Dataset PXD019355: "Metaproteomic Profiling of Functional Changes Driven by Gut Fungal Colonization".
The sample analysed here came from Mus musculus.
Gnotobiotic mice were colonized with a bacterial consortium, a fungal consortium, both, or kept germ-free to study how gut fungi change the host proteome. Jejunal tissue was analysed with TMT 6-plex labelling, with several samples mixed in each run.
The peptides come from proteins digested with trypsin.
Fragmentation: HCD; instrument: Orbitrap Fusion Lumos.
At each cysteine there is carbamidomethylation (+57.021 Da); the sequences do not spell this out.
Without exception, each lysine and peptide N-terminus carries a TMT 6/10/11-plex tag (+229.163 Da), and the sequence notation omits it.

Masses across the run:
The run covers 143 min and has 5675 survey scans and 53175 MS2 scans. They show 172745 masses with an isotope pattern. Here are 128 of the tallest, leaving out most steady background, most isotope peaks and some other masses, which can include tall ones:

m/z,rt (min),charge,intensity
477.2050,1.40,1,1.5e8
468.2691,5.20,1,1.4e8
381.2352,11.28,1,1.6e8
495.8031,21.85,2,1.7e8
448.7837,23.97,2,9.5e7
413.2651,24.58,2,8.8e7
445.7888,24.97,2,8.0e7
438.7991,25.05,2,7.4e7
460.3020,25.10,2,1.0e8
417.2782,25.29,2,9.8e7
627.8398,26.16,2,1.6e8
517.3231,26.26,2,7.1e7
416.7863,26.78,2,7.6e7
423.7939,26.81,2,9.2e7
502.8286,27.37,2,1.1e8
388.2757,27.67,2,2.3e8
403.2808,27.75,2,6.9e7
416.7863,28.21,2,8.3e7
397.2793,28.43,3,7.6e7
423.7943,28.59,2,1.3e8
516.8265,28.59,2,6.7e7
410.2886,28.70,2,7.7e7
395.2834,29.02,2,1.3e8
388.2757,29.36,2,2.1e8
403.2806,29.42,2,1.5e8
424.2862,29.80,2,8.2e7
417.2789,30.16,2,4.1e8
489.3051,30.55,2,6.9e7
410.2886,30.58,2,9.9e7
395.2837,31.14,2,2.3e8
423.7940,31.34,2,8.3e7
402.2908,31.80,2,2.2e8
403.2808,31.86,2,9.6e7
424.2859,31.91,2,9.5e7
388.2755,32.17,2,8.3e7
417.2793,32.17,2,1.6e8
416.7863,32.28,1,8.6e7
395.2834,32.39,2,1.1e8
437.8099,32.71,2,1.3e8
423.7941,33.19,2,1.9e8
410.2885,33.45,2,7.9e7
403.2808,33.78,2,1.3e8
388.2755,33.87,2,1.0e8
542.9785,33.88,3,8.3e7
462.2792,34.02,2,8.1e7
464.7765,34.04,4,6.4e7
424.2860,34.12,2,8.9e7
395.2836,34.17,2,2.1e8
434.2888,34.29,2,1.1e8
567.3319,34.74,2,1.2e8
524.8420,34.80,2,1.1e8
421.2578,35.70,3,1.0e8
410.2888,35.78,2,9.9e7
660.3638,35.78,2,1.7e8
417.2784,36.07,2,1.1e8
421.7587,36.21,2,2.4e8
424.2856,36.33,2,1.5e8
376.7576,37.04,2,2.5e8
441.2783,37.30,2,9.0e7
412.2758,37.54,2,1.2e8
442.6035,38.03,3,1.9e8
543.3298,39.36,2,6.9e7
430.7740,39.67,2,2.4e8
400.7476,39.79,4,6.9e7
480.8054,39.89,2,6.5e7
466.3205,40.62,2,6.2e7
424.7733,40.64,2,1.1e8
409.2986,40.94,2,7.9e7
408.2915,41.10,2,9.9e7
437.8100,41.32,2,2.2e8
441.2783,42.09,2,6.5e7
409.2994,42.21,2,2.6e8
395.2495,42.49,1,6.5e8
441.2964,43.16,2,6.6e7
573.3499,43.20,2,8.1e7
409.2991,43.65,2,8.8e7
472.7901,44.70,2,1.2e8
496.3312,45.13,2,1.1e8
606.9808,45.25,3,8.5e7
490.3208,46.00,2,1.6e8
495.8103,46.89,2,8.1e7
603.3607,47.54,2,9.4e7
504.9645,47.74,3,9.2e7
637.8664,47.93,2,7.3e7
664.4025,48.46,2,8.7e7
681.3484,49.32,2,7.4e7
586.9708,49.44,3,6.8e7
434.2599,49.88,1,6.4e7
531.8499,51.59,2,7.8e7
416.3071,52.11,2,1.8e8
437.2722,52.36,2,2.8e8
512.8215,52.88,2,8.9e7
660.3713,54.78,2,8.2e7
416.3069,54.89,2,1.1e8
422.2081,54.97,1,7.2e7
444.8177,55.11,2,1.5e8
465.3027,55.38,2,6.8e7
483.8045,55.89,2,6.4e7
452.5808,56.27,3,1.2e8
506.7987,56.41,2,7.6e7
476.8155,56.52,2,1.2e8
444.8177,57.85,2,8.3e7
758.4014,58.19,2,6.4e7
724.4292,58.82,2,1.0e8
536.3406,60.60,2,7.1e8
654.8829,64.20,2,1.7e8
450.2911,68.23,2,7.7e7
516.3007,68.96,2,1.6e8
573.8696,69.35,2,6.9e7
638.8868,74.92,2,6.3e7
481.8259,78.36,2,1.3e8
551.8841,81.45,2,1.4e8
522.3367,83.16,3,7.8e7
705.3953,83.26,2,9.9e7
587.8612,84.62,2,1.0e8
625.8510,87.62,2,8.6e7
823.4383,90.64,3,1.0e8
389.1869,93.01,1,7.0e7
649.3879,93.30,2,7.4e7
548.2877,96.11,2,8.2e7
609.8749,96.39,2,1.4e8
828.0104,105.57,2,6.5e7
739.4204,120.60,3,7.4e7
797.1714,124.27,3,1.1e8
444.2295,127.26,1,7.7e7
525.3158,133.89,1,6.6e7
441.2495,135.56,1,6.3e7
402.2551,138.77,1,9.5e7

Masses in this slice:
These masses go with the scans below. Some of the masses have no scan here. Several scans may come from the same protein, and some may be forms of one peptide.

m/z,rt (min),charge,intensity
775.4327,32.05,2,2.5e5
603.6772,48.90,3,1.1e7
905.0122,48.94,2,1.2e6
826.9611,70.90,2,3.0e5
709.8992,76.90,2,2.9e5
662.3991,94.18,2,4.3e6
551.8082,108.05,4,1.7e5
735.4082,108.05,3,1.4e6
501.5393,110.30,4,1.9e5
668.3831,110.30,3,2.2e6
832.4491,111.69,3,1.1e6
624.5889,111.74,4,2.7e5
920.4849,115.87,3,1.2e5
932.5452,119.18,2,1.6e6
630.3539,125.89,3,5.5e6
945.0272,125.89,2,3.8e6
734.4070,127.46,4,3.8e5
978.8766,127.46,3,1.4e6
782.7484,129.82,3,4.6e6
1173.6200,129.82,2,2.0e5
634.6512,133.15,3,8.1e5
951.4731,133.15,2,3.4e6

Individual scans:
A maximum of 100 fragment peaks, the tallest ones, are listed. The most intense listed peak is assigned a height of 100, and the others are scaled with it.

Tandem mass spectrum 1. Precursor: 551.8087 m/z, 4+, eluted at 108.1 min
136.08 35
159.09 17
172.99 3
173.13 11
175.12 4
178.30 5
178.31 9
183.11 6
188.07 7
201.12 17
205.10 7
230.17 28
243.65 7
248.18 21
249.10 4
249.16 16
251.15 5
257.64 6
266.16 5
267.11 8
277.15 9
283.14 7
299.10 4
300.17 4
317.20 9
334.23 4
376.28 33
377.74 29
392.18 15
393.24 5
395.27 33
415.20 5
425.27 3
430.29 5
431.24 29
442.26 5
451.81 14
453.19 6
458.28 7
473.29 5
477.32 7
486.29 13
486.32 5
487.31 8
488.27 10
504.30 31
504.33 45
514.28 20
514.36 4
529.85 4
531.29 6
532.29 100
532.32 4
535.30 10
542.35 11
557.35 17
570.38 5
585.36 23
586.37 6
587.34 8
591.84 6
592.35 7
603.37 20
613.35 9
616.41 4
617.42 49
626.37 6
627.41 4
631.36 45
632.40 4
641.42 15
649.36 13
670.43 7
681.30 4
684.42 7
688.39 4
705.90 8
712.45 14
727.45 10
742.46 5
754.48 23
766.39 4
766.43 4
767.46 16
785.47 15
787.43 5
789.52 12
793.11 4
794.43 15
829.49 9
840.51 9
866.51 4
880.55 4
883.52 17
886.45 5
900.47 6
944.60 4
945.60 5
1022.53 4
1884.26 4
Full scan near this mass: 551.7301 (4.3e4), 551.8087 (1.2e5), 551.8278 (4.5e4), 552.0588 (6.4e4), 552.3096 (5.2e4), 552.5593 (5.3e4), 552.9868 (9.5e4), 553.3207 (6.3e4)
Leading candidate: SNTVYLDLWEHLQK
How sure: very strong, 99%
Other possibilities: n/a
Fragment assignments: Y immonium 136.08; W immonium 159.09; internal TV-CO 173.13; internal TV-H2O 183.11; internal TV 201.12; intact tag 230.17; internal EH-H2O 249.10; internal YL-CO 249.16; internal HL 251.15; internal EH 267.11; internal YL 277.15; internal LW 300.17; b(1) 317.20; y(1) 376.28; y(4)++ 377.74; internal YLD 392.18; internal DLW 415.20; b(2) 431.24; y(5)++ 442.26; internal WEH 453.19; y(2)-H2O 486.32; y(2)-NH3 487.31; a(3) 504.30; y(2) 504.33; b(3)-H2O 514.28; b(3) 532.29; y(6)++ 535.30; y(7)++ 591.84; y(7)++ isotope 592.35; a(4) 603.37; b(4)-H2O 613.35; y(3) 617.42; b(4) 631.36; y(8)++ 649.36; y(9)++ 705.90; y(4) 754.48; a(5) 766.43; y(10)++ 787.43; b(5) 794.43; y(5) 883.52; b(7) 1022.53

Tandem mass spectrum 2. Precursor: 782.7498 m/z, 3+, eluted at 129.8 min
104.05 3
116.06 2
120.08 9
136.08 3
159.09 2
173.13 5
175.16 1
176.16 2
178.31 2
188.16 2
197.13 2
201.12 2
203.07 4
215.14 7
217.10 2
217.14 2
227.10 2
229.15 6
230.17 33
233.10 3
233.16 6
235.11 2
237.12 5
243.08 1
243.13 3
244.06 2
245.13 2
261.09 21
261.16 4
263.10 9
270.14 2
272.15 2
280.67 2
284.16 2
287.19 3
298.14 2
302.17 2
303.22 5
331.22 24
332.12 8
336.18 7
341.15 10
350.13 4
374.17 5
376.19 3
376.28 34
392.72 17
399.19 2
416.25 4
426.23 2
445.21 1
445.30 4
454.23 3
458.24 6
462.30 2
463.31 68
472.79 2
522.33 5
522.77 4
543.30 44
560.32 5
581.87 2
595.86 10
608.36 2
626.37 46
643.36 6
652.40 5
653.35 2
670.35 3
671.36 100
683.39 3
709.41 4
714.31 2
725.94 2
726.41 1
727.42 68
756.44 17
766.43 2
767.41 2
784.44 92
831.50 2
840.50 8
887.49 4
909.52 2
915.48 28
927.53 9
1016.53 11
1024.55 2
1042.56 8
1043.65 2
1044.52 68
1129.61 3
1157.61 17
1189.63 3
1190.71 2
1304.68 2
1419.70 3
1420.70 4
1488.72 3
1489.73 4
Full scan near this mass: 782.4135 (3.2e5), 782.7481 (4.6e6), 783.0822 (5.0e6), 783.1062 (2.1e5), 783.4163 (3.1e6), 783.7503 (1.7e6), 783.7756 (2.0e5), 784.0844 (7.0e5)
Leading candidate: TPDQIMELFDSITYSK
How sure: very strong, 99%
Other possibilities: n/a
Fragment assignments: M immonium 104.05; F immonium 120.08; Y immonium 136.08; internal SI-CO 173.13; internal IT-H2O 197.13; internal SI 201.12; internal DS 203.07; internal IT 215.14; internal IM-CO 217.14; intact tag 230.17; internal ME-CO 233.10; internal LF-CO 233.16; internal FD-CO 235.11; internal ME-H2O 243.08; internal EL 243.13; internal IM 245.13; internal ME 261.09; internal LF 261.16; internal FD 263.10; internal SIT-H2O 284.16; internal SIT 302.17; a(1) 303.22; b(1) 331.22; internal FDS-H2O 332.12; internal PDQ 341.15; internal FDS 350.13; internal IME 374.17; internal LFD 376.19; y(1) 376.28; y(2)-H2O 445.30; internal PDQI 454.23; y(2) 463.31; b(3) 543.30; y(3)-H2O 608.36; y(3) 626.37; a(4) 643.36; b(4)-H2O 653.35; b(4) 671.36; y(4)-H2O 709.41; internal PDQIME 714.31; y(4) 727.42; a(5) 756.44; b(5)-H2O 766.43; b(5)-NH3 767.41; b(5) 784.44; y(5) 840.50; a(6) 887.49; y(6)-H2O 909.52; b(6) 915.48; y(6) 927.53; a(7) 1016.53; y(7)-H2O 1024.55; y(7) 1042.56; b(7) 1044.52; a(8) 1129.61; b(8) 1157.61; y(8) 1189.63; b(9) 1304.68; b(10) 1419.70; b(10) isotope 1420.70; b(11)-H2O 1488.72; b(11)-H2O isotope 1489.73

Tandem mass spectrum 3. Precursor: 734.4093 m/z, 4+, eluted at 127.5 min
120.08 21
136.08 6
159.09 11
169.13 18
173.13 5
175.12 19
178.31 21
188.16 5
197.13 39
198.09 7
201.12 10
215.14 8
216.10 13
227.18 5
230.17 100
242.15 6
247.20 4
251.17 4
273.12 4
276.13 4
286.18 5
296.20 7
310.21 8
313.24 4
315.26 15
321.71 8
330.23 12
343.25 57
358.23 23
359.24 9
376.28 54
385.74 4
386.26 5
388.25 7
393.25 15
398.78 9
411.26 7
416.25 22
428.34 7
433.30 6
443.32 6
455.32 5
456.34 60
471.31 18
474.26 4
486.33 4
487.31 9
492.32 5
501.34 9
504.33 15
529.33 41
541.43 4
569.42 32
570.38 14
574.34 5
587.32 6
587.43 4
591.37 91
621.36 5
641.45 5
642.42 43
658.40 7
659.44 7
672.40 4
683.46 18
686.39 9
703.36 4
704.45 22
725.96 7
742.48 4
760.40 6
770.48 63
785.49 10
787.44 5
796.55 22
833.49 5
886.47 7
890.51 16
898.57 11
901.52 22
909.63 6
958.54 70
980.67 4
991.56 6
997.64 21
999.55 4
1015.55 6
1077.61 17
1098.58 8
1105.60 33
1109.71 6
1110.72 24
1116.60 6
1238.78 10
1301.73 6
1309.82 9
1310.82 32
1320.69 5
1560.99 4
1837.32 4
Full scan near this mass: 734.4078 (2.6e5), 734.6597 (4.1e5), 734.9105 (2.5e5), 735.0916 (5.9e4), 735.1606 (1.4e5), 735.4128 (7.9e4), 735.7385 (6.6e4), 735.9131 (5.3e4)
Leading candidate: WILQMGFPVITVNTNTGEISQK
How sure: very strong, 99%
Other possibilities: n/a
Fragment assignments: F immonium 120.08; W immonium 159.09; intact tag 230.17; internal NTG 273.12; internal PVI 310.21; y(1) 376.28; a(1) 388.25; internal PVIT 411.26; b(1) 416.25; y(2)-H2O 486.33; y(2)-NH3 487.31; a(2) 501.34; y(2) 504.33; b(2) 529.33; y(3)-NH3 574.34; y(3) 591.37; b(3) 642.42; y(4) 704.45; a(4) 742.48; b(4) 770.48; y(5) 833.49; y(6) 890.51; b(5) 901.52; b(6) 958.54; y(7) 991.56; a(7) 1077.61; b(7) 1105.60; b(9) 1301.73; y(10) 1320.69

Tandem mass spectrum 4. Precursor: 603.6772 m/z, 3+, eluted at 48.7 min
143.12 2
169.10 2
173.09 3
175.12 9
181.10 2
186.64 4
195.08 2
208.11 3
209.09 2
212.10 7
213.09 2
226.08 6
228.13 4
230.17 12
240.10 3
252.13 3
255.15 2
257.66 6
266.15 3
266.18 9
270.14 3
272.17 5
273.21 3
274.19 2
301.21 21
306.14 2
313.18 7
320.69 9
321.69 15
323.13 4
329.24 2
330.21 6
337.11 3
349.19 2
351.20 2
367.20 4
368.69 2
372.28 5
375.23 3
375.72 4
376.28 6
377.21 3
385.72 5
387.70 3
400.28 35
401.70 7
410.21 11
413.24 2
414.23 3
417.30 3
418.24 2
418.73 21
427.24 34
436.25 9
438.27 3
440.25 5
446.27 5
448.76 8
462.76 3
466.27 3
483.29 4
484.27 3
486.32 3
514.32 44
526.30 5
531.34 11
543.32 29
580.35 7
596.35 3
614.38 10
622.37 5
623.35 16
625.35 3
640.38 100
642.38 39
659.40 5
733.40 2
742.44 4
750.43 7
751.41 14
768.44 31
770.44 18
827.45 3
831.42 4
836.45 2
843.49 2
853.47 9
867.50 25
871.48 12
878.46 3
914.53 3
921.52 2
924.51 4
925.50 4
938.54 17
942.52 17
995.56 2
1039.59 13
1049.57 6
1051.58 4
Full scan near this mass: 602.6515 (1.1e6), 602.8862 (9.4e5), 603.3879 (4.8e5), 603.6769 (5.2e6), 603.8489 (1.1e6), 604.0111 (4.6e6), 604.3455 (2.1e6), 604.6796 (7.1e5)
Leading candidate: AVNQQTAVQPPATVR
How sure: very strong, 99%
Other possibilities: n/a
Fragment assignments: internal PA 169.10; internal TA 173.09; y(1) 175.12; internal VQ 228.13; intact tag 230.17; internal PAT-H2O 252.13; internal PPA 266.15; internal PAT 270.14; y(5)++ 272.17; a(1) 273.21; y(2) 274.19; b(1) 301.21; y(6)++ 320.69; internal PPAT 367.20; a(2) 372.28; y(3) 375.23; y(7)-H2O++ 375.72; b(2) 400.28; y(4) 446.27; internal PPATV 466.27; a(3) 486.32; b(3) 514.32; y(5)-NH3 526.30; y(5) 543.32; a(4) 614.38; y(6)-H2O 622.37; y(6)-NH3 623.35; b(4)-NH3 625.35; y(6) 640.38; b(4) 642.38; a(5) 742.44; y(7)-H2O 750.43; y(7)-NH3 751.41; y(7) 768.44; b(5) 770.44; a(6) 843.49; b(6)-H2O 853.47; y(8) 867.50; b(6) 871.48; a(7) 914.53; y(9)-NH3 921.52; b(7)-H2O 924.51; b(7)-NH3 925.50; y(9) 938.54; b(7) 942.52; y(10) 1039.59

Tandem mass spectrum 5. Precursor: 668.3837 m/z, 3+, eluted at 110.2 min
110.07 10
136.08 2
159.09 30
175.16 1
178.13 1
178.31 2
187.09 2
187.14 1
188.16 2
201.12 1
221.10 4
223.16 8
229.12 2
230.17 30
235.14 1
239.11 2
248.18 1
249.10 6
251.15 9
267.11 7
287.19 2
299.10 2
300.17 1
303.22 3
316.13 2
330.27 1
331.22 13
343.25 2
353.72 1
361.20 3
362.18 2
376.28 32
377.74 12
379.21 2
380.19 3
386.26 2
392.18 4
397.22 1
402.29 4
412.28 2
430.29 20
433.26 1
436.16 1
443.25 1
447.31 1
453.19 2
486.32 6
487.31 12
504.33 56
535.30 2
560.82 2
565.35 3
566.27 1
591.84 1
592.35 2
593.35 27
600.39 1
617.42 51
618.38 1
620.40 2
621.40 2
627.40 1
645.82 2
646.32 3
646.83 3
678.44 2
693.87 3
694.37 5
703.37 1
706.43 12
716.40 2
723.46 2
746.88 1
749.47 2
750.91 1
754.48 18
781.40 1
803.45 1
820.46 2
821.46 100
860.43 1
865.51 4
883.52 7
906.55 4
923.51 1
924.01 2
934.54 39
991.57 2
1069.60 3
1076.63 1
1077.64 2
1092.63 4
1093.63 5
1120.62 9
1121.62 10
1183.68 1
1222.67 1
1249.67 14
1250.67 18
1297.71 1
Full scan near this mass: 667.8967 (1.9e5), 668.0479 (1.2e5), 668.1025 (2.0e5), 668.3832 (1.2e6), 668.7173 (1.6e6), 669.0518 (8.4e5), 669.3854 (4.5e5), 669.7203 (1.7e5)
Relative to scan 1, the neutral mass is about 201.08 Da lighter. The peaks in common include that scan's y(1), y(2), y(3), y(4), y(4)++, y(5), y(6)++ and y(7)++. Moved by the same mass: scan 1's b(3) to 331.22 (b(1) here), b(4) to 430.29 (b(2) here), b(5) to 593.35 (b(3) here), b(7) to 821.46 (b(5) here).
Leading candidate: TVYLDLWEHLQK
How sure: very strong, 99%
Other possibilities: n/a
Fragment assignments: H immonium 110.07; Y immonium 136.08; W immonium 159.09; internal LD-CO 201.12; internal HL-CO 223.16; internal LD 229.12; intact tag 230.17; internal EH-CO 239.11; internal EH-H2O 249.10; internal HL 251.15; internal EH 267.11; internal LW 300.17; a(1) 303.22; internal WE 316.13; b(1) 331.22; internal EHL-H2O 362.18; y(1) 376.28; y(4)++ 377.74; internal HLQ 379.21; internal EHL 380.19; internal YLD 392.18; a(2) 402.29; b(2)-H2O 412.28; b(2) 430.29; y(5)-H2O++ 433.26; internal WEH 453.19; y(2)-H2O 486.32; y(2)-NH3 487.31; y(2) 504.33; y(6)++ 535.30; a(3) 565.35; internal LWEH 566.27; y(7)++ 591.84; y(7)++ isotope 592.35; b(3) 593.35; y(3)-NH3 600.39; y(3) 617.42; a(4) 678.44; b(9)++ 693.87; b(4) 706.43; y(4) 754.48; b(5)-H2O 803.45; b(5) 821.46; y(5)-H2O 865.51; y(5) 883.52; a(6) 906.55; b(6) 934.54; y(6) 1069.60; a(7) 1092.63; a(7) isotope 1093.63; b(7) 1120.62; b(7) isotope 1121.62; b(8) 1249.67; b(8) isotope 1250.67; y(8) 1297.71

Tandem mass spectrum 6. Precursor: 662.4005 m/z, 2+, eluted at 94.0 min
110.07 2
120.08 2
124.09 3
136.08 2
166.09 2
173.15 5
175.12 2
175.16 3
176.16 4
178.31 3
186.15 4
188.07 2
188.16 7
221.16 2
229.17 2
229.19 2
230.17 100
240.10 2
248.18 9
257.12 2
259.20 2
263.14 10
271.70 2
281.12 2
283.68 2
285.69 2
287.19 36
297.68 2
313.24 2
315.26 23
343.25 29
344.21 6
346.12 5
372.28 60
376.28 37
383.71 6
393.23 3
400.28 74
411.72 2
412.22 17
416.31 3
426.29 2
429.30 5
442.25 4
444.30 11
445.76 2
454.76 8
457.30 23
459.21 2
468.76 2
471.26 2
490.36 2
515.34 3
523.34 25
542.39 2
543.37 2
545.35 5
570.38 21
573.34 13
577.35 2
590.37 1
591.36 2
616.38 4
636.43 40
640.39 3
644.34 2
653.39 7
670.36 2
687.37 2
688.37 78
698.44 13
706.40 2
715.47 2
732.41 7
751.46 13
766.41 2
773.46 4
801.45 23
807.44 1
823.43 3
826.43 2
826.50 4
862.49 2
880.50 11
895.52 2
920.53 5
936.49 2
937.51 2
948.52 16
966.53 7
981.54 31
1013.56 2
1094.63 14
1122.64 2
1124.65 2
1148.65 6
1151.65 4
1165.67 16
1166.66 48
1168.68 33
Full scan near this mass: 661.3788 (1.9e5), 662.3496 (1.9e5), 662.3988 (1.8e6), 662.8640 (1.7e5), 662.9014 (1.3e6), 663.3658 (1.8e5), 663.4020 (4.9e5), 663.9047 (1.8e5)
Leading candidate: LTEDLFK
How sure: very strong, 99%
Other possibilities: n/a
Fragment assignments: F immonium 120.08; intact tag 230.17; a(1) 315.26; b(1) 343.25; internal TED 346.12; y(1) 376.28; a(2) 416.31; b(2)-H2O 426.29; b(2) 444.30; internal TEDL 459.21; y(2) 523.34; a(3) 545.35; b(3) 573.34; y(3) 636.43; precursor-H2O++ 653.39; b(4)-H2O 670.36; b(4) 688.37; y(4) 751.46; a(5) 773.46; b(5) 801.45; y(5)-H2O 862.49; y(5) 880.50; a(6) 920.53; b(6) 948.52; y(6) 981.54

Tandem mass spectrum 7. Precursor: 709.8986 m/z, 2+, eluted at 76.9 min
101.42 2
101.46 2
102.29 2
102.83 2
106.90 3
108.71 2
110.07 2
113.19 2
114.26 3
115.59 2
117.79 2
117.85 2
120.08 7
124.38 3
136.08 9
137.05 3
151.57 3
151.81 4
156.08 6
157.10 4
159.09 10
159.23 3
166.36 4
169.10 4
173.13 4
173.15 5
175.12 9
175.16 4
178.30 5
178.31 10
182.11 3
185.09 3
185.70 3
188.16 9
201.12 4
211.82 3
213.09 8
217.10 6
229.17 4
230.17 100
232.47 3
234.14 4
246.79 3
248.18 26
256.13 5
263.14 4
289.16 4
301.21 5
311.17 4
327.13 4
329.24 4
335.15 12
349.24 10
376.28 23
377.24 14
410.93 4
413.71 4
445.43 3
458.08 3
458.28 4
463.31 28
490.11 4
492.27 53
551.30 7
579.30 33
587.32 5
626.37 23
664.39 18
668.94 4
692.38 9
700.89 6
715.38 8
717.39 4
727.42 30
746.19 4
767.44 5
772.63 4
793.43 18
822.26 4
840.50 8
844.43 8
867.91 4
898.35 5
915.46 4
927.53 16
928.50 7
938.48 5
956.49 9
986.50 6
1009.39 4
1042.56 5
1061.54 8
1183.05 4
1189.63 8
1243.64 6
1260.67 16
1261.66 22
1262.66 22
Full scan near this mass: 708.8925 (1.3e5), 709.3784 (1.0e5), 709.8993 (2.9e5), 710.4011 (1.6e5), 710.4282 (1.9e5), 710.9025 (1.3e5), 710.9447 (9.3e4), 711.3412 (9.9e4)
Compared with scan 2, the neutral mass is about 927.44 Da lighter. Recurring here: that scan's y(1), y(2), y(3), y(4), y(5), y(6) and y(7). Moved by the same mass: scan 2's b(9) to 377.24 (b(1) here), b(10) to 492.27 (b(2) here).
Leading candidate: FDSITYSK
How sure: very strong, 99%
Other possibilities: n/a
Fragment assignments: F immonium 120.08; Y immonium 136.08; intact tag 230.17; a(1) 349.24; y(1) 376.28; b(1) 377.24; y(2) 463.31; b(2) 492.27; a(3) 551.30; b(3) 579.30; y(3) 626.37; a(4) 664.39; b(4) 692.38; precursor-H2O++ 700.89; y(4) 727.42; b(5) 793.43; y(5) 840.50; y(6) 927.53; a(6) 928.50; b(6)-H2O 938.48; b(6) 956.49; y(7) 1042.56

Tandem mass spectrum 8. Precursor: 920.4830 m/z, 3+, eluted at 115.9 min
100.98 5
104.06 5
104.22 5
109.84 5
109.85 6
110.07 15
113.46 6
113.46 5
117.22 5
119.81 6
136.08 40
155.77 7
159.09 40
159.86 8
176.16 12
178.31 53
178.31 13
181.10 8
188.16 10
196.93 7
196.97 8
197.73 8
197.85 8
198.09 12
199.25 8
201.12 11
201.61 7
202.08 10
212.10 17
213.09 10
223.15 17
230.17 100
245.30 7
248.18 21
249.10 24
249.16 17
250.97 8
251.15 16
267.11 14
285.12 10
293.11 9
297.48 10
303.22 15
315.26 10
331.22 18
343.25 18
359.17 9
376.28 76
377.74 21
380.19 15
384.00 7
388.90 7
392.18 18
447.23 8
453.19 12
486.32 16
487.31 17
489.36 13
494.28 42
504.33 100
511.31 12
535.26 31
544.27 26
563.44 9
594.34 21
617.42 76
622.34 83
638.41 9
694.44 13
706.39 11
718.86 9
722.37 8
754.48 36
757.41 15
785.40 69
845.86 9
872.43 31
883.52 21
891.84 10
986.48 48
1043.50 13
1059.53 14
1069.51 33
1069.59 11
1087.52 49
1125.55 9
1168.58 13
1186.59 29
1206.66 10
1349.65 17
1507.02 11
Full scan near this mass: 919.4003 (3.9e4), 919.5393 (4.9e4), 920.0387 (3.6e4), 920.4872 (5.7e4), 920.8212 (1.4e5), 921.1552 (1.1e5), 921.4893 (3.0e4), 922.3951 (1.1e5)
Compared with scan 1, this peptide measures about 555.22 Da heavier. Shared peaks include that scan's y(1), y(2), y(3), y(4), y(4)++ and y(5). Moved by the same mass: scan 1's b(1) to 872.43 (b(5) here), b(2) to 986.48 (b(6) here), b(3) to 1087.52 (b(7) here), b(4) to 1186.59 (b(8) here), b(5) to 1349.65 (b(9) here).
Leading candidate: TYQYSNTVYLDLWEHLQK
How sure: very strong, 99%
Other possibilities: n/a
Fragment assignments: H immonium 110.07; Y immonium 136.08; W immonium 159.09; internal TV 201.12; internal SN 202.08; internal HL-CO 223.15; intact tag 230.17; internal EH-H2O 249.10; internal HL 251.15; internal EH 267.11; a(1) 303.22; b(1) 331.22; y(1) 376.28; y(4)++ 377.74; internal EHL 380.19; internal YLD 392.18; internal WEH 453.19; y(2)-H2O 486.32; y(2)-NH3 487.31; b(2) 494.28; y(2) 504.33; a(3) 594.34; y(3) 617.42; b(3) 622.34; y(4) 754.48; a(4) 757.41; b(4) 785.40; b(5) 872.43; y(5) 883.52; b(6) 986.48; a(7) 1059.53; b(7)-H2O 1069.51; y(6) 1069.59; b(7) 1087.52; b(8)-H2O 1168.58; b(8) 1186.59; b(9) 1349.65

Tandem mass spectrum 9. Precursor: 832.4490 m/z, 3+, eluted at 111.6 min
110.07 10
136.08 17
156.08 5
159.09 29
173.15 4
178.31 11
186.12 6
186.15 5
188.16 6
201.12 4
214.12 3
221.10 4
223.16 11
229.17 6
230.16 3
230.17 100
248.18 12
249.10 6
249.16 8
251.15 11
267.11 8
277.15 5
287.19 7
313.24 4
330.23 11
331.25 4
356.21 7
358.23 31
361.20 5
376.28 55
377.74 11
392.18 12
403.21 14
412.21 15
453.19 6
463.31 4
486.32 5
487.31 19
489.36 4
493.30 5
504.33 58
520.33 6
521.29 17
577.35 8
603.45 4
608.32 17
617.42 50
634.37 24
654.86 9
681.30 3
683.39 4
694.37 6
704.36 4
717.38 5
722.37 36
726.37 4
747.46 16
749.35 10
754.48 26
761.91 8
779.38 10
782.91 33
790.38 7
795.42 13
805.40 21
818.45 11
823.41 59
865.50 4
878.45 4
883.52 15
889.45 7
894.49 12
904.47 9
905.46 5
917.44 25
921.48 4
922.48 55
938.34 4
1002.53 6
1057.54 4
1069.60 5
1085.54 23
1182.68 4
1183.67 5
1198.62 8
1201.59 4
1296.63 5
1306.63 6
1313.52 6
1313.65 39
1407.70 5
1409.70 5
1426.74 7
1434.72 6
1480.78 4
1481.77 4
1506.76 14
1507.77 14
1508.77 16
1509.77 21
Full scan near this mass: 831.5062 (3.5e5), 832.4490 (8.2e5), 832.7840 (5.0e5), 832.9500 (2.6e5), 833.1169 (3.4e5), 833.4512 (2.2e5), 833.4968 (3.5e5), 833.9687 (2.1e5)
Relative to scan 8, the neutral mass is about 264.10 Da lighter. Shared peaks include scan 8's y(1), y(2), y(3), y(4), y(4)++, y(5) and y(6). Moved by the same mass: that scan's b(3) to 358.23 (b(1) here), b(4) to 521.29 (b(2) here), b(5) to 608.32 (b(3) here), b(6) to 722.37 (b(4) here), b(7) to 823.41 (b(5) here).
Leading candidate: QYSNTVYLDLWEHLQK
How sure: very strong, 99%
Other possibilities: n/a
Fragment assignments: H immonium 110.07; Y immonium 136.08; W immonium 159.09; internal TV 201.12; internal HL-CO 223.16; intact tag 230.17; internal EH-H2O 249.10; internal YL-CO 249.16; internal HL 251.15; internal EH 267.11; internal YL 277.15; a(1) 330.23; b(1) 358.23; y(1) 376.28; y(4)++ 377.74; internal YLD 392.18; internal WEH 453.19; y(2)-H2O 486.32; y(2)-NH3 487.31; a(2) 493.30; y(2) 504.33; b(2) 521.29; b(3) 608.32; y(3) 617.42; a(4) 694.37; b(4)-H2O 704.36; b(4) 722.37; y(4) 754.48; a(5) 795.42; b(5)-H2O 805.40; b(5) 823.41; y(5)-H2O 865.50; y(5) 883.52; a(6) 894.49; b(6)-H2O 904.47; b(6)-NH3 905.46; b(6) 922.48; y(6) 1069.60; b(7) 1085.54; y(7) 1182.68; b(8) 1198.62; b(9)-NH3 1296.63; b(9) 1313.65; b(10) 1426.74

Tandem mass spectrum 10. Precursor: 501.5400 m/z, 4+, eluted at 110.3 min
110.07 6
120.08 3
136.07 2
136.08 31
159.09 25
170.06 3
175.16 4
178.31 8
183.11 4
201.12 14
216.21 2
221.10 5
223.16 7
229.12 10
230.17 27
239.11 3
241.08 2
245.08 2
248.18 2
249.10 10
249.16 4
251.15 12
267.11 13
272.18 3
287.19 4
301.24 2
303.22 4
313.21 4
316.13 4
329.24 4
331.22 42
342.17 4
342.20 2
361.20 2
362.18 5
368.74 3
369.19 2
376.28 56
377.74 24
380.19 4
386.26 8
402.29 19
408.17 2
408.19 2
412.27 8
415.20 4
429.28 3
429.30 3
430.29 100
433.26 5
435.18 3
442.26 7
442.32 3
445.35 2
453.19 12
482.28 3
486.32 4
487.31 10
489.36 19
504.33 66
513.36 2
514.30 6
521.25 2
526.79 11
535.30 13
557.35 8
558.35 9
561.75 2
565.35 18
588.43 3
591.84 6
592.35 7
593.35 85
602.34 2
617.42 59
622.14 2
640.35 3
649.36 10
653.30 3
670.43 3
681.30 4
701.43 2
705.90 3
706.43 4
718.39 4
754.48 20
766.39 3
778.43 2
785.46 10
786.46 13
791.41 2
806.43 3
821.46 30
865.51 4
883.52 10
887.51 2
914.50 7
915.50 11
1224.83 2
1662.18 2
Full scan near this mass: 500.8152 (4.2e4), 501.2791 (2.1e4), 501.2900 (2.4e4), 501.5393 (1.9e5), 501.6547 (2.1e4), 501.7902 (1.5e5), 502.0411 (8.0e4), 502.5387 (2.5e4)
Same neutral mass as scan 5, at another charge and at about the same time. Shared peaks include scan 5's y(1), y(2), y(3), y(4), y(4)++, y(5), y(6)++ and y(7)++.
Leading candidate: TVYLDLWEHLQK
How sure: very strong, 99%
Other possibilities: n/a
Fragment assignments: H immonium 110.07; Y immonium 136.08; W immonium 159.09; internal LD-CO 201.12; internal HL-CO 223.16; internal LD 229.12; intact tag 230.17; internal EH-CO 239.11; internal EH-H2O 249.10; internal HL 251.15; internal EH 267.11; a(1) 303.22; internal WE 316.13; b(1) 331.22; internal LDL 342.20; internal EHL-H2O 362.18; y(1) 376.28; y(4)++ 377.74; internal EHL 380.19; a(2) 402.29; b(2)-H2O 412.27; internal DLW 415.20; b(2) 430.29; y(5)-H2O++ 433.26; internal WEH-H2O 435.18; y(5)++ 442.26; internal WEH 453.19; y(2)-H2O 486.32; y(2)-NH3 487.31; y(2) 504.33; y(6)-NH3++ 526.79; y(6)++ 535.30; a(3) 565.35; y(7)++ 591.84; y(7)++ isotope 592.35; b(3) 593.35; y(3) 617.42; y(8)-H2O++ 640.35; y(8)++ 649.36; y(9)++ 705.90; b(4) 706.43; y(4) 754.48; b(5) 821.46; y(5)-H2O 865.51; y(5) 883.52

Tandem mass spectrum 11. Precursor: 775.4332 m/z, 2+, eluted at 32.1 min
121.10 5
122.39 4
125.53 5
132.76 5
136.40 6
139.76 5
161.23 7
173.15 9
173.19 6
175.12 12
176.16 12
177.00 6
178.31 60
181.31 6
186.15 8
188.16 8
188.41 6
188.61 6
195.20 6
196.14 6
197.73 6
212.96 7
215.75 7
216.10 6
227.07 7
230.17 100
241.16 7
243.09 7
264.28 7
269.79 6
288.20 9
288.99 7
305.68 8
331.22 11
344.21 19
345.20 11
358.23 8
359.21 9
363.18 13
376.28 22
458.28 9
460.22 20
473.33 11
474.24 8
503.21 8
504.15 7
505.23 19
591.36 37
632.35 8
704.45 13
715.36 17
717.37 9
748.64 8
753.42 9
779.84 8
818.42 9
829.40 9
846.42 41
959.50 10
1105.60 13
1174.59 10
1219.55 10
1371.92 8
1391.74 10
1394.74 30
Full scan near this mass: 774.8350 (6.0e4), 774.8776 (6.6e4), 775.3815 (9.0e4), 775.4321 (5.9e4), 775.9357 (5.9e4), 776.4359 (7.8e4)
Against scan 3, the neutral mass is about 1384.76 Da lighter. Shared peaks include that scan's y(1), y(3) and y(4).
Leading candidate: NTNTGEISQK
How sure: very strong, 99%
Other possibilities: n/a
Fragment assignments: intact tag 230.17; b(1) 344.21; y(1) 376.28; y(3) 591.36; y(4) 704.45; b(5) 717.37; a(6) 818.42; b(6) 846.42; b(7) 959.50; y(8) 1105.60; b(9) 1174.59

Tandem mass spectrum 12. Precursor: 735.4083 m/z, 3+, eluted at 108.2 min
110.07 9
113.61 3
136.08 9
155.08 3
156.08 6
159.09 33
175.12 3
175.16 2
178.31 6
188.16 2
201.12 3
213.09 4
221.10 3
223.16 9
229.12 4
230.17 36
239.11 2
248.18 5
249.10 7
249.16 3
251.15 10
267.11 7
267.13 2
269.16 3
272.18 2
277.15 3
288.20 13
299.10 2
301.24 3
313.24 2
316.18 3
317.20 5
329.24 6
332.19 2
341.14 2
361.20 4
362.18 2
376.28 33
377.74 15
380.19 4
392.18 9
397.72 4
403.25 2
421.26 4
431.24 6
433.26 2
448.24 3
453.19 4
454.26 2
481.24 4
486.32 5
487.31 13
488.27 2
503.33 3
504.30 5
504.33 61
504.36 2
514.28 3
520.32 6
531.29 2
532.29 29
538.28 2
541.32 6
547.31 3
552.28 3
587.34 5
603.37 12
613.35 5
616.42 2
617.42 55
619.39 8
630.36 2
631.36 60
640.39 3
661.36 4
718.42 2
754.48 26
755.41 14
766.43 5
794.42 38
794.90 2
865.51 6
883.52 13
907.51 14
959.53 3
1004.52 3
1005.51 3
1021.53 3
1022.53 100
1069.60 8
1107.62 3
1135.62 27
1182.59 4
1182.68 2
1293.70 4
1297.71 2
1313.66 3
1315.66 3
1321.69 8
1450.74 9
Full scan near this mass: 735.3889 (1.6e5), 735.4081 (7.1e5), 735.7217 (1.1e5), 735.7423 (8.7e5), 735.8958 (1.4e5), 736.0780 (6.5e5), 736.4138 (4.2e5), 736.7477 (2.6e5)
Same neutral mass as scan 1, at another charge and at about the same time. Shared peaks include that scan's b(5), b(7), y(1), y(2), y(3), y(4), y(4)++ and y(5).
Leading candidate: SNTVYLDLWEHLQK
How sure: very strong, 99%
Other possibilities: n/a
Fragment assignments: H immonium 110.07; Y immonium 136.08; W immonium 159.09; internal TV 201.12; internal HL-CO 223.16; internal LD 229.12; intact tag 230.17; internal EH-CO 239.11; internal EH-H2O 249.10; internal YL-CO 249.16; internal HL 251.15; internal EH 267.11; internal YL 277.15; b(1) 317.20; internal EHL-H2O 362.18; y(1) 376.28; y(4)++ 377.74; internal EHL 380.19; internal YLD 392.18; a(2) 403.25; b(2) 431.24; y(5)-H2O++ 433.26; internal WEH 453.19; y(2)-H2O 486.32; y(2)-NH3 487.31; a(3) 504.30; y(2) 504.33; b(3)-H2O 514.28; b(3) 532.29; a(4) 603.37; b(4)-H2O 613.35; y(3) 617.42; b(4) 631.36; y(4) 754.48; a(5) 766.43; b(5) 794.42; y(5)-H2O 865.51; y(5) 883.52; b(6) 907.51; b(7)-H2O 1004.52; b(7)-NH3 1005.51; b(7) 1022.53; y(6) 1069.60; a(8) 1107.62; b(8) 1135.62; y(7) 1182.68; a(9) 1293.70; y(8) 1297.71; b(9) 1321.69; b(10) 1450.74

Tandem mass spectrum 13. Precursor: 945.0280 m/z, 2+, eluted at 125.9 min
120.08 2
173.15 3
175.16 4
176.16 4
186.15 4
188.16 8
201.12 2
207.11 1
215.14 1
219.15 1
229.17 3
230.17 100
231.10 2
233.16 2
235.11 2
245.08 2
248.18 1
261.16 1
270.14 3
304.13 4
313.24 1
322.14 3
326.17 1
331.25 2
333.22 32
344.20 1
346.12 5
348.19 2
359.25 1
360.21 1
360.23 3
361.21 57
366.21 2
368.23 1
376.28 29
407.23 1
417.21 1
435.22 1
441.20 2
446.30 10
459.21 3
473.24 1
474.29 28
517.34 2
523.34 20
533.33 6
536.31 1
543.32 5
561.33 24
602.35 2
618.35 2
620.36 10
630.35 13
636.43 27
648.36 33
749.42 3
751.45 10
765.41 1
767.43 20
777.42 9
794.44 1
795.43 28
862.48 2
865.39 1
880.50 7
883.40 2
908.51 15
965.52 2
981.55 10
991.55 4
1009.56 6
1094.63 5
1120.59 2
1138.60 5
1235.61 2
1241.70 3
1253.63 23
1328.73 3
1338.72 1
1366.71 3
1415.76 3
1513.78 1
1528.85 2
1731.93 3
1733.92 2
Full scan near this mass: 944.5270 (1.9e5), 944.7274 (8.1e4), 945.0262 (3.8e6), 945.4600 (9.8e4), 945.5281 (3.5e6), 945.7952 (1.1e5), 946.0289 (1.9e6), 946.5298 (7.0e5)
Relative to scan 6, this peptide measures about 565.26 Da heavier. Recurring here: that scan's y(1), y(2), y(3), y(4), y(5) and y(6). Shifted by that mass: scan 6's b(1) to 908.51 (b(6) here), b(2) to 1009.56 (b(7) here), b(3) to 1138.60 (b(8) here), b(4) to 1253.63 (b(9) here), b(5) to 1366.71 (b(10) here).
Leading candidate: MLSSFLTEDLFK
How sure: very strong, 99%
Other possibilities: n/a
Fragment assignments: F immonium 120.08; internal LS 201.12; internal SF-CO 207.11; internal LT 215.14; intact tag 230.17; internal TE 231.10; internal FL-CO 233.16; internal SF 235.11; internal ED 245.08; internal FL 261.16; internal SSF-H2O 304.13; internal SSF 322.14; a(1) 333.22; internal TED 346.12; internal SFL 348.19; y(1)-NH3 359.25; b(1) 361.21; y(1) 376.28; internal LSSF 435.22; a(2) 446.30; internal LTED 459.21; b(2) 474.29; y(2) 523.34; a(3) 533.33; b(3)-H2O 543.32; b(3) 561.33; a(4) 620.36; b(4)-H2O 630.35; y(3) 636.43; b(4) 648.36; y(4) 751.45; a(5) 767.43; b(5)-H2O 777.42; b(5) 795.43; y(5)-H2O 862.48; y(5) 880.50; b(6) 908.51; y(6) 981.55; b(7)-H2O 991.55; b(7) 1009.56; y(7) 1094.63; b(8)-H2O 1120.59; b(8) 1138.60; b(9)-H2O 1235.61; y(8) 1241.70; b(9) 1253.63; y(9) 1328.73; a(10) 1338.72; b(10) 1366.71; y(10) 1415.76; b(11) 1513.78; y(11) 1528.85

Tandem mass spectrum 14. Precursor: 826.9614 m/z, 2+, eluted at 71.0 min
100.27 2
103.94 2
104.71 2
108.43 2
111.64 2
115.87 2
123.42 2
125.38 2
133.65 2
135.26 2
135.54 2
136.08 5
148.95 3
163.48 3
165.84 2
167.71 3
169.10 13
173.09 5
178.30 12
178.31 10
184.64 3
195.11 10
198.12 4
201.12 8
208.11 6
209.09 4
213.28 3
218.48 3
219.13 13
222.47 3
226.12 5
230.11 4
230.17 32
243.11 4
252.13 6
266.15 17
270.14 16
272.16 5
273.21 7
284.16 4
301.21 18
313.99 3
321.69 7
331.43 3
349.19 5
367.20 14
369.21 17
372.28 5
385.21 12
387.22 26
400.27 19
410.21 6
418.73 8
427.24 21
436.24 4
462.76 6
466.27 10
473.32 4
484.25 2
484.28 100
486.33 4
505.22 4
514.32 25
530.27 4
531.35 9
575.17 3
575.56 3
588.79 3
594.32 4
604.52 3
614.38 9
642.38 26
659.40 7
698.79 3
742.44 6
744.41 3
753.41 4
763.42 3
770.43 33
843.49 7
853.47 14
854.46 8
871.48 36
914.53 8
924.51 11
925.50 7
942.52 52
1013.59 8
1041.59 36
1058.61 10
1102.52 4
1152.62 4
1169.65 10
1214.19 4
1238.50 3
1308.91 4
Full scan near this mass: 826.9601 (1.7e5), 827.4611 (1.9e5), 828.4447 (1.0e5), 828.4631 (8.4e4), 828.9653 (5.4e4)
Compared with scan 4, this peptide measures about 156.10 Da lighter. Shared peaks include scan 4's b(1), b(2), b(3), b(4), b(5), b(6) and b(7). Shifted by that mass: scan 4's y(3) to 219.13 (y(2) here), y(5) to 387.22 (y(4) here), y(6) to 484.28 (y(5) here).
Leading candidate: AVNQQTAVQPPATV
How sure: very strong, 99%
Other possibilities: n/a
Fragment assignments: internal PA 169.10; internal TA 173.09; internal PP 195.11; internal QP-CO 198.12; y(2)-H2O 201.12; y(2) 219.13; internal QP 226.12; internal QT 230.11; intact tag 230.17; internal NQ 243.11; internal PAT-H2O 252.13; internal PPA 266.15; internal PAT 270.14; y(3)-H2O 272.16; a(1) 273.21; b(1) 301.21; internal PPAT 367.20; y(4)-H2O 369.21; a(2) 372.28; y(4) 387.22; b(2) 400.27; y(5)-H2O 466.27; y(5) 484.28; a(3) 486.33; b(3) 514.32; y(6)-H2O 594.32; a(4) 614.38; b(4) 642.38; a(5) 742.44; b(5)-NH3 753.41; b(5) 770.43; a(6) 843.49; b(6)-H2O 853.47; b(6)-NH3 854.46; b(6) 871.48; a(7) 914.53; b(7)-H2O 924.51; b(7)-NH3 925.50; b(7) 942.52; a(8) 1013.59; b(8) 1041.59; b(9)-NH3 1152.62; b(9) 1169.65

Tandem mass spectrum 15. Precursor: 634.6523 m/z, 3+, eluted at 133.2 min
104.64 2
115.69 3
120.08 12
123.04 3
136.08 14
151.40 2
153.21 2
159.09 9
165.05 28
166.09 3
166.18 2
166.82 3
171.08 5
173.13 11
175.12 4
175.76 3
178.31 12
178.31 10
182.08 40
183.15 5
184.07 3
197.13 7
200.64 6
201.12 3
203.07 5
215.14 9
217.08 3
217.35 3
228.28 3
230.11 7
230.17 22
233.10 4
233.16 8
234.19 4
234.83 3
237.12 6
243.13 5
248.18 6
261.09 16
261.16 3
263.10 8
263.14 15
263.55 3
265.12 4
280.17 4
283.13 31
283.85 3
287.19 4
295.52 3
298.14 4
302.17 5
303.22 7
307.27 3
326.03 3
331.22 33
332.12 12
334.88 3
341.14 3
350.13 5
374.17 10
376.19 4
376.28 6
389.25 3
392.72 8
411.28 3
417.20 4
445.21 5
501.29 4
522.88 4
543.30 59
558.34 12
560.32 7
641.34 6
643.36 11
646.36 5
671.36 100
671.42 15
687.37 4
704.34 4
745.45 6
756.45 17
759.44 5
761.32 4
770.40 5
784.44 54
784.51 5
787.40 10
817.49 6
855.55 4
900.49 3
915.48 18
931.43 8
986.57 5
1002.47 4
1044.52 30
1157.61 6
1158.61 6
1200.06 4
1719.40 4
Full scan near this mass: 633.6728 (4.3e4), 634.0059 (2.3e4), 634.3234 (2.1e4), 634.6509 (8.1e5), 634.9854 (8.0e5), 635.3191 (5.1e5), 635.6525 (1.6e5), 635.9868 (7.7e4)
Relative to scan 2, this peptide measures about 444.29 Da lighter. Recurring here: scan 2's b(1), b(3), b(4), b(5), b(6), b(7) and b(8). Shifted by that mass: scan 2's y(3) to 182.08 (y(1) here), y(4) to 283.13 (y(2) here).
Leading candidate: TPDQIMELFDSITY
How sure: very strong, 99%
Other possibilities: n/a
Fragment assignments: F immonium 120.08; Y immonium 136.08; internal SI-CO 173.13; y(1) 182.08; internal IT-H2O 197.13; internal SI 201.12; internal DS 203.07; internal IT 215.14; intact tag 230.17; internal ME-CO 233.10; internal LF-CO 233.16; internal EL 243.13; internal ME 261.09; internal LF 261.16; internal FD 263.10; y(2)-H2O 265.12; y(2) 283.13; internal SIT 302.17; a(1) 303.22; b(1) 331.22; internal FDS-H2O 332.12; internal PDQ 341.14; internal FDS 350.13; internal IME 374.17; internal LFD 376.19; internal DSIT 417.20; b(3) 543.30; a(4) 643.36; b(4) 671.36; a(5) 756.45; b(5) 784.44; b(6) 915.48; b(7) 1044.52; b(8) 1157.61; b(8) isotope 1158.61

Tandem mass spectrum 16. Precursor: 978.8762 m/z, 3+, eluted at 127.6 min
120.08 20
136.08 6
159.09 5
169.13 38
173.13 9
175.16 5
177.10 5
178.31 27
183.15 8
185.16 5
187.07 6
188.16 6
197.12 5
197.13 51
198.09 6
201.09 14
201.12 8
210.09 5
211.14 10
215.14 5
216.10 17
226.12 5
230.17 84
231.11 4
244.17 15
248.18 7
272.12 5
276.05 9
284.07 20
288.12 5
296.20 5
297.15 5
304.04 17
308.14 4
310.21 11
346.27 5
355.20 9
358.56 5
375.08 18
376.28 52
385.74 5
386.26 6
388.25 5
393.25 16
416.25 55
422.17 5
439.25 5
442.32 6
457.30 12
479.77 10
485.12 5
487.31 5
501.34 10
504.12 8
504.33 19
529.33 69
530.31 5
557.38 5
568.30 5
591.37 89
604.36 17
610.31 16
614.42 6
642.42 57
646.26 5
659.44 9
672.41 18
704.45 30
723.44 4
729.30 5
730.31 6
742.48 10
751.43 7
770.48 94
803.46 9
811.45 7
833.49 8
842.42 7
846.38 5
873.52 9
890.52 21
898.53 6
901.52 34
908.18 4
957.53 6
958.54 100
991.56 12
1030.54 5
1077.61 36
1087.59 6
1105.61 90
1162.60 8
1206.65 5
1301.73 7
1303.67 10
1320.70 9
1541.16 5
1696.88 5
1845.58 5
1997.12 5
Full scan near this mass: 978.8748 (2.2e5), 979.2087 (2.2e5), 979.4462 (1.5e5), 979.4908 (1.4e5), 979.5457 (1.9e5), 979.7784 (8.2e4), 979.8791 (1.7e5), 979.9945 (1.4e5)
The same neutral mass as scan 3, in a different charge state and at about the same time. Shared peaks include scan 3's y(1), y(2), y(3), y(4), y(5), y(6), y(7) and y(10).
Leading candidate: WILQMGFPVITVNTNTGEISQK
How sure: very strong, 98%
Other possibilities: n/a
Fragment assignments: F immonium 120.08; W immonium 159.09; internal PV-CO 169.13; internal TV-CO 173.13; internal GE 187.07; internal PV 197.13; internal NT-H2O 198.09; internal TV 201.12; internal IT 215.14; internal NT 216.10; intact tag 230.17; internal TGE 288.12; internal PVI 310.21; y(1) 376.28; a(1) 388.25; b(1) 416.25; y(2)-NH3 487.31; a(2) 501.34; y(2) 504.33; b(2) 529.33; y(3) 591.37; a(3) 614.42; b(3) 642.42; y(4) 704.45; a(4) 742.48; b(4) 770.48; y(5) 833.49; a(5) 873.52; y(6) 890.52; b(5) 901.52; b(6) 958.54; y(7) 991.56; a(7) 1077.61; b(7)-H2O 1087.59; b(7) 1105.61; y(9) 1206.65; b(9) 1301.73; y(10)-NH3 1303.67; y(10) 1320.70

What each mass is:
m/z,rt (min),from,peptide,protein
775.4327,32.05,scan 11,NTNTGEISQK,Anpep
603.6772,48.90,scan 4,AVNQQTAVQPPATVR,Anpep
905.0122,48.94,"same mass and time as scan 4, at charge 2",AVNQQTAVQPPATVR,Anpep
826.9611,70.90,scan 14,AVNQQTAVQPPATV,Anpep
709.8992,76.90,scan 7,FDSITYSK,Anpep
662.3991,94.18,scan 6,LTEDLFK,Anpep
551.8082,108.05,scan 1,SNTVYLDLWEHLQK,Anpep
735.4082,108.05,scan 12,SNTVYLDLWEHLQK,Anpep
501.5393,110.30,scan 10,TVYLDLWEHLQK,Anpep
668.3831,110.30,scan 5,TVYLDLWEHLQK,Anpep
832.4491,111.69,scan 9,QYSNTVYLDLWEHLQK,Anpep
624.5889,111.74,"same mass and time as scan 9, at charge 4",QYSNTVYLDLWEHLQK,Anpep
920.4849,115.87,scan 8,TYQYSNTVYLDLWEHLQK,Anpep
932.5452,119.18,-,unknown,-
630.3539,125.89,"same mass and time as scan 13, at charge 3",MLSSFLTEDLFK,Anpep
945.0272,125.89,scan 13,MLSSFLTEDLFK,Anpep
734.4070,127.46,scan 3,WILQMGFPVITVNTNTGEISQK,Anpep
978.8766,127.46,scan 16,WILQMGFPVITVNTNTGEISQK,Anpep
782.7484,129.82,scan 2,TPDQIMELFDSITYSK,Anpep
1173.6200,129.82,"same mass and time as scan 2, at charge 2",TPDQIMELFDSITYSK,Anpep
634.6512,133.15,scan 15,TPDQIMELFDSITY,Anpep
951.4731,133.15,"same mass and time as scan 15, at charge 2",TPDQIMELFDSITY,Anpep

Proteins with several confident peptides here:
- Scans 1, 2, 3, 4, 5, 6, 7, 8, 9, 10, 11, 12, 13, 14, 15 and 16: 13 peptides of Aminopeptidase N (Anpep, P97449). These scans cover residues 463-478, 485-496, 505-537 and 543-564 of its 966 residues.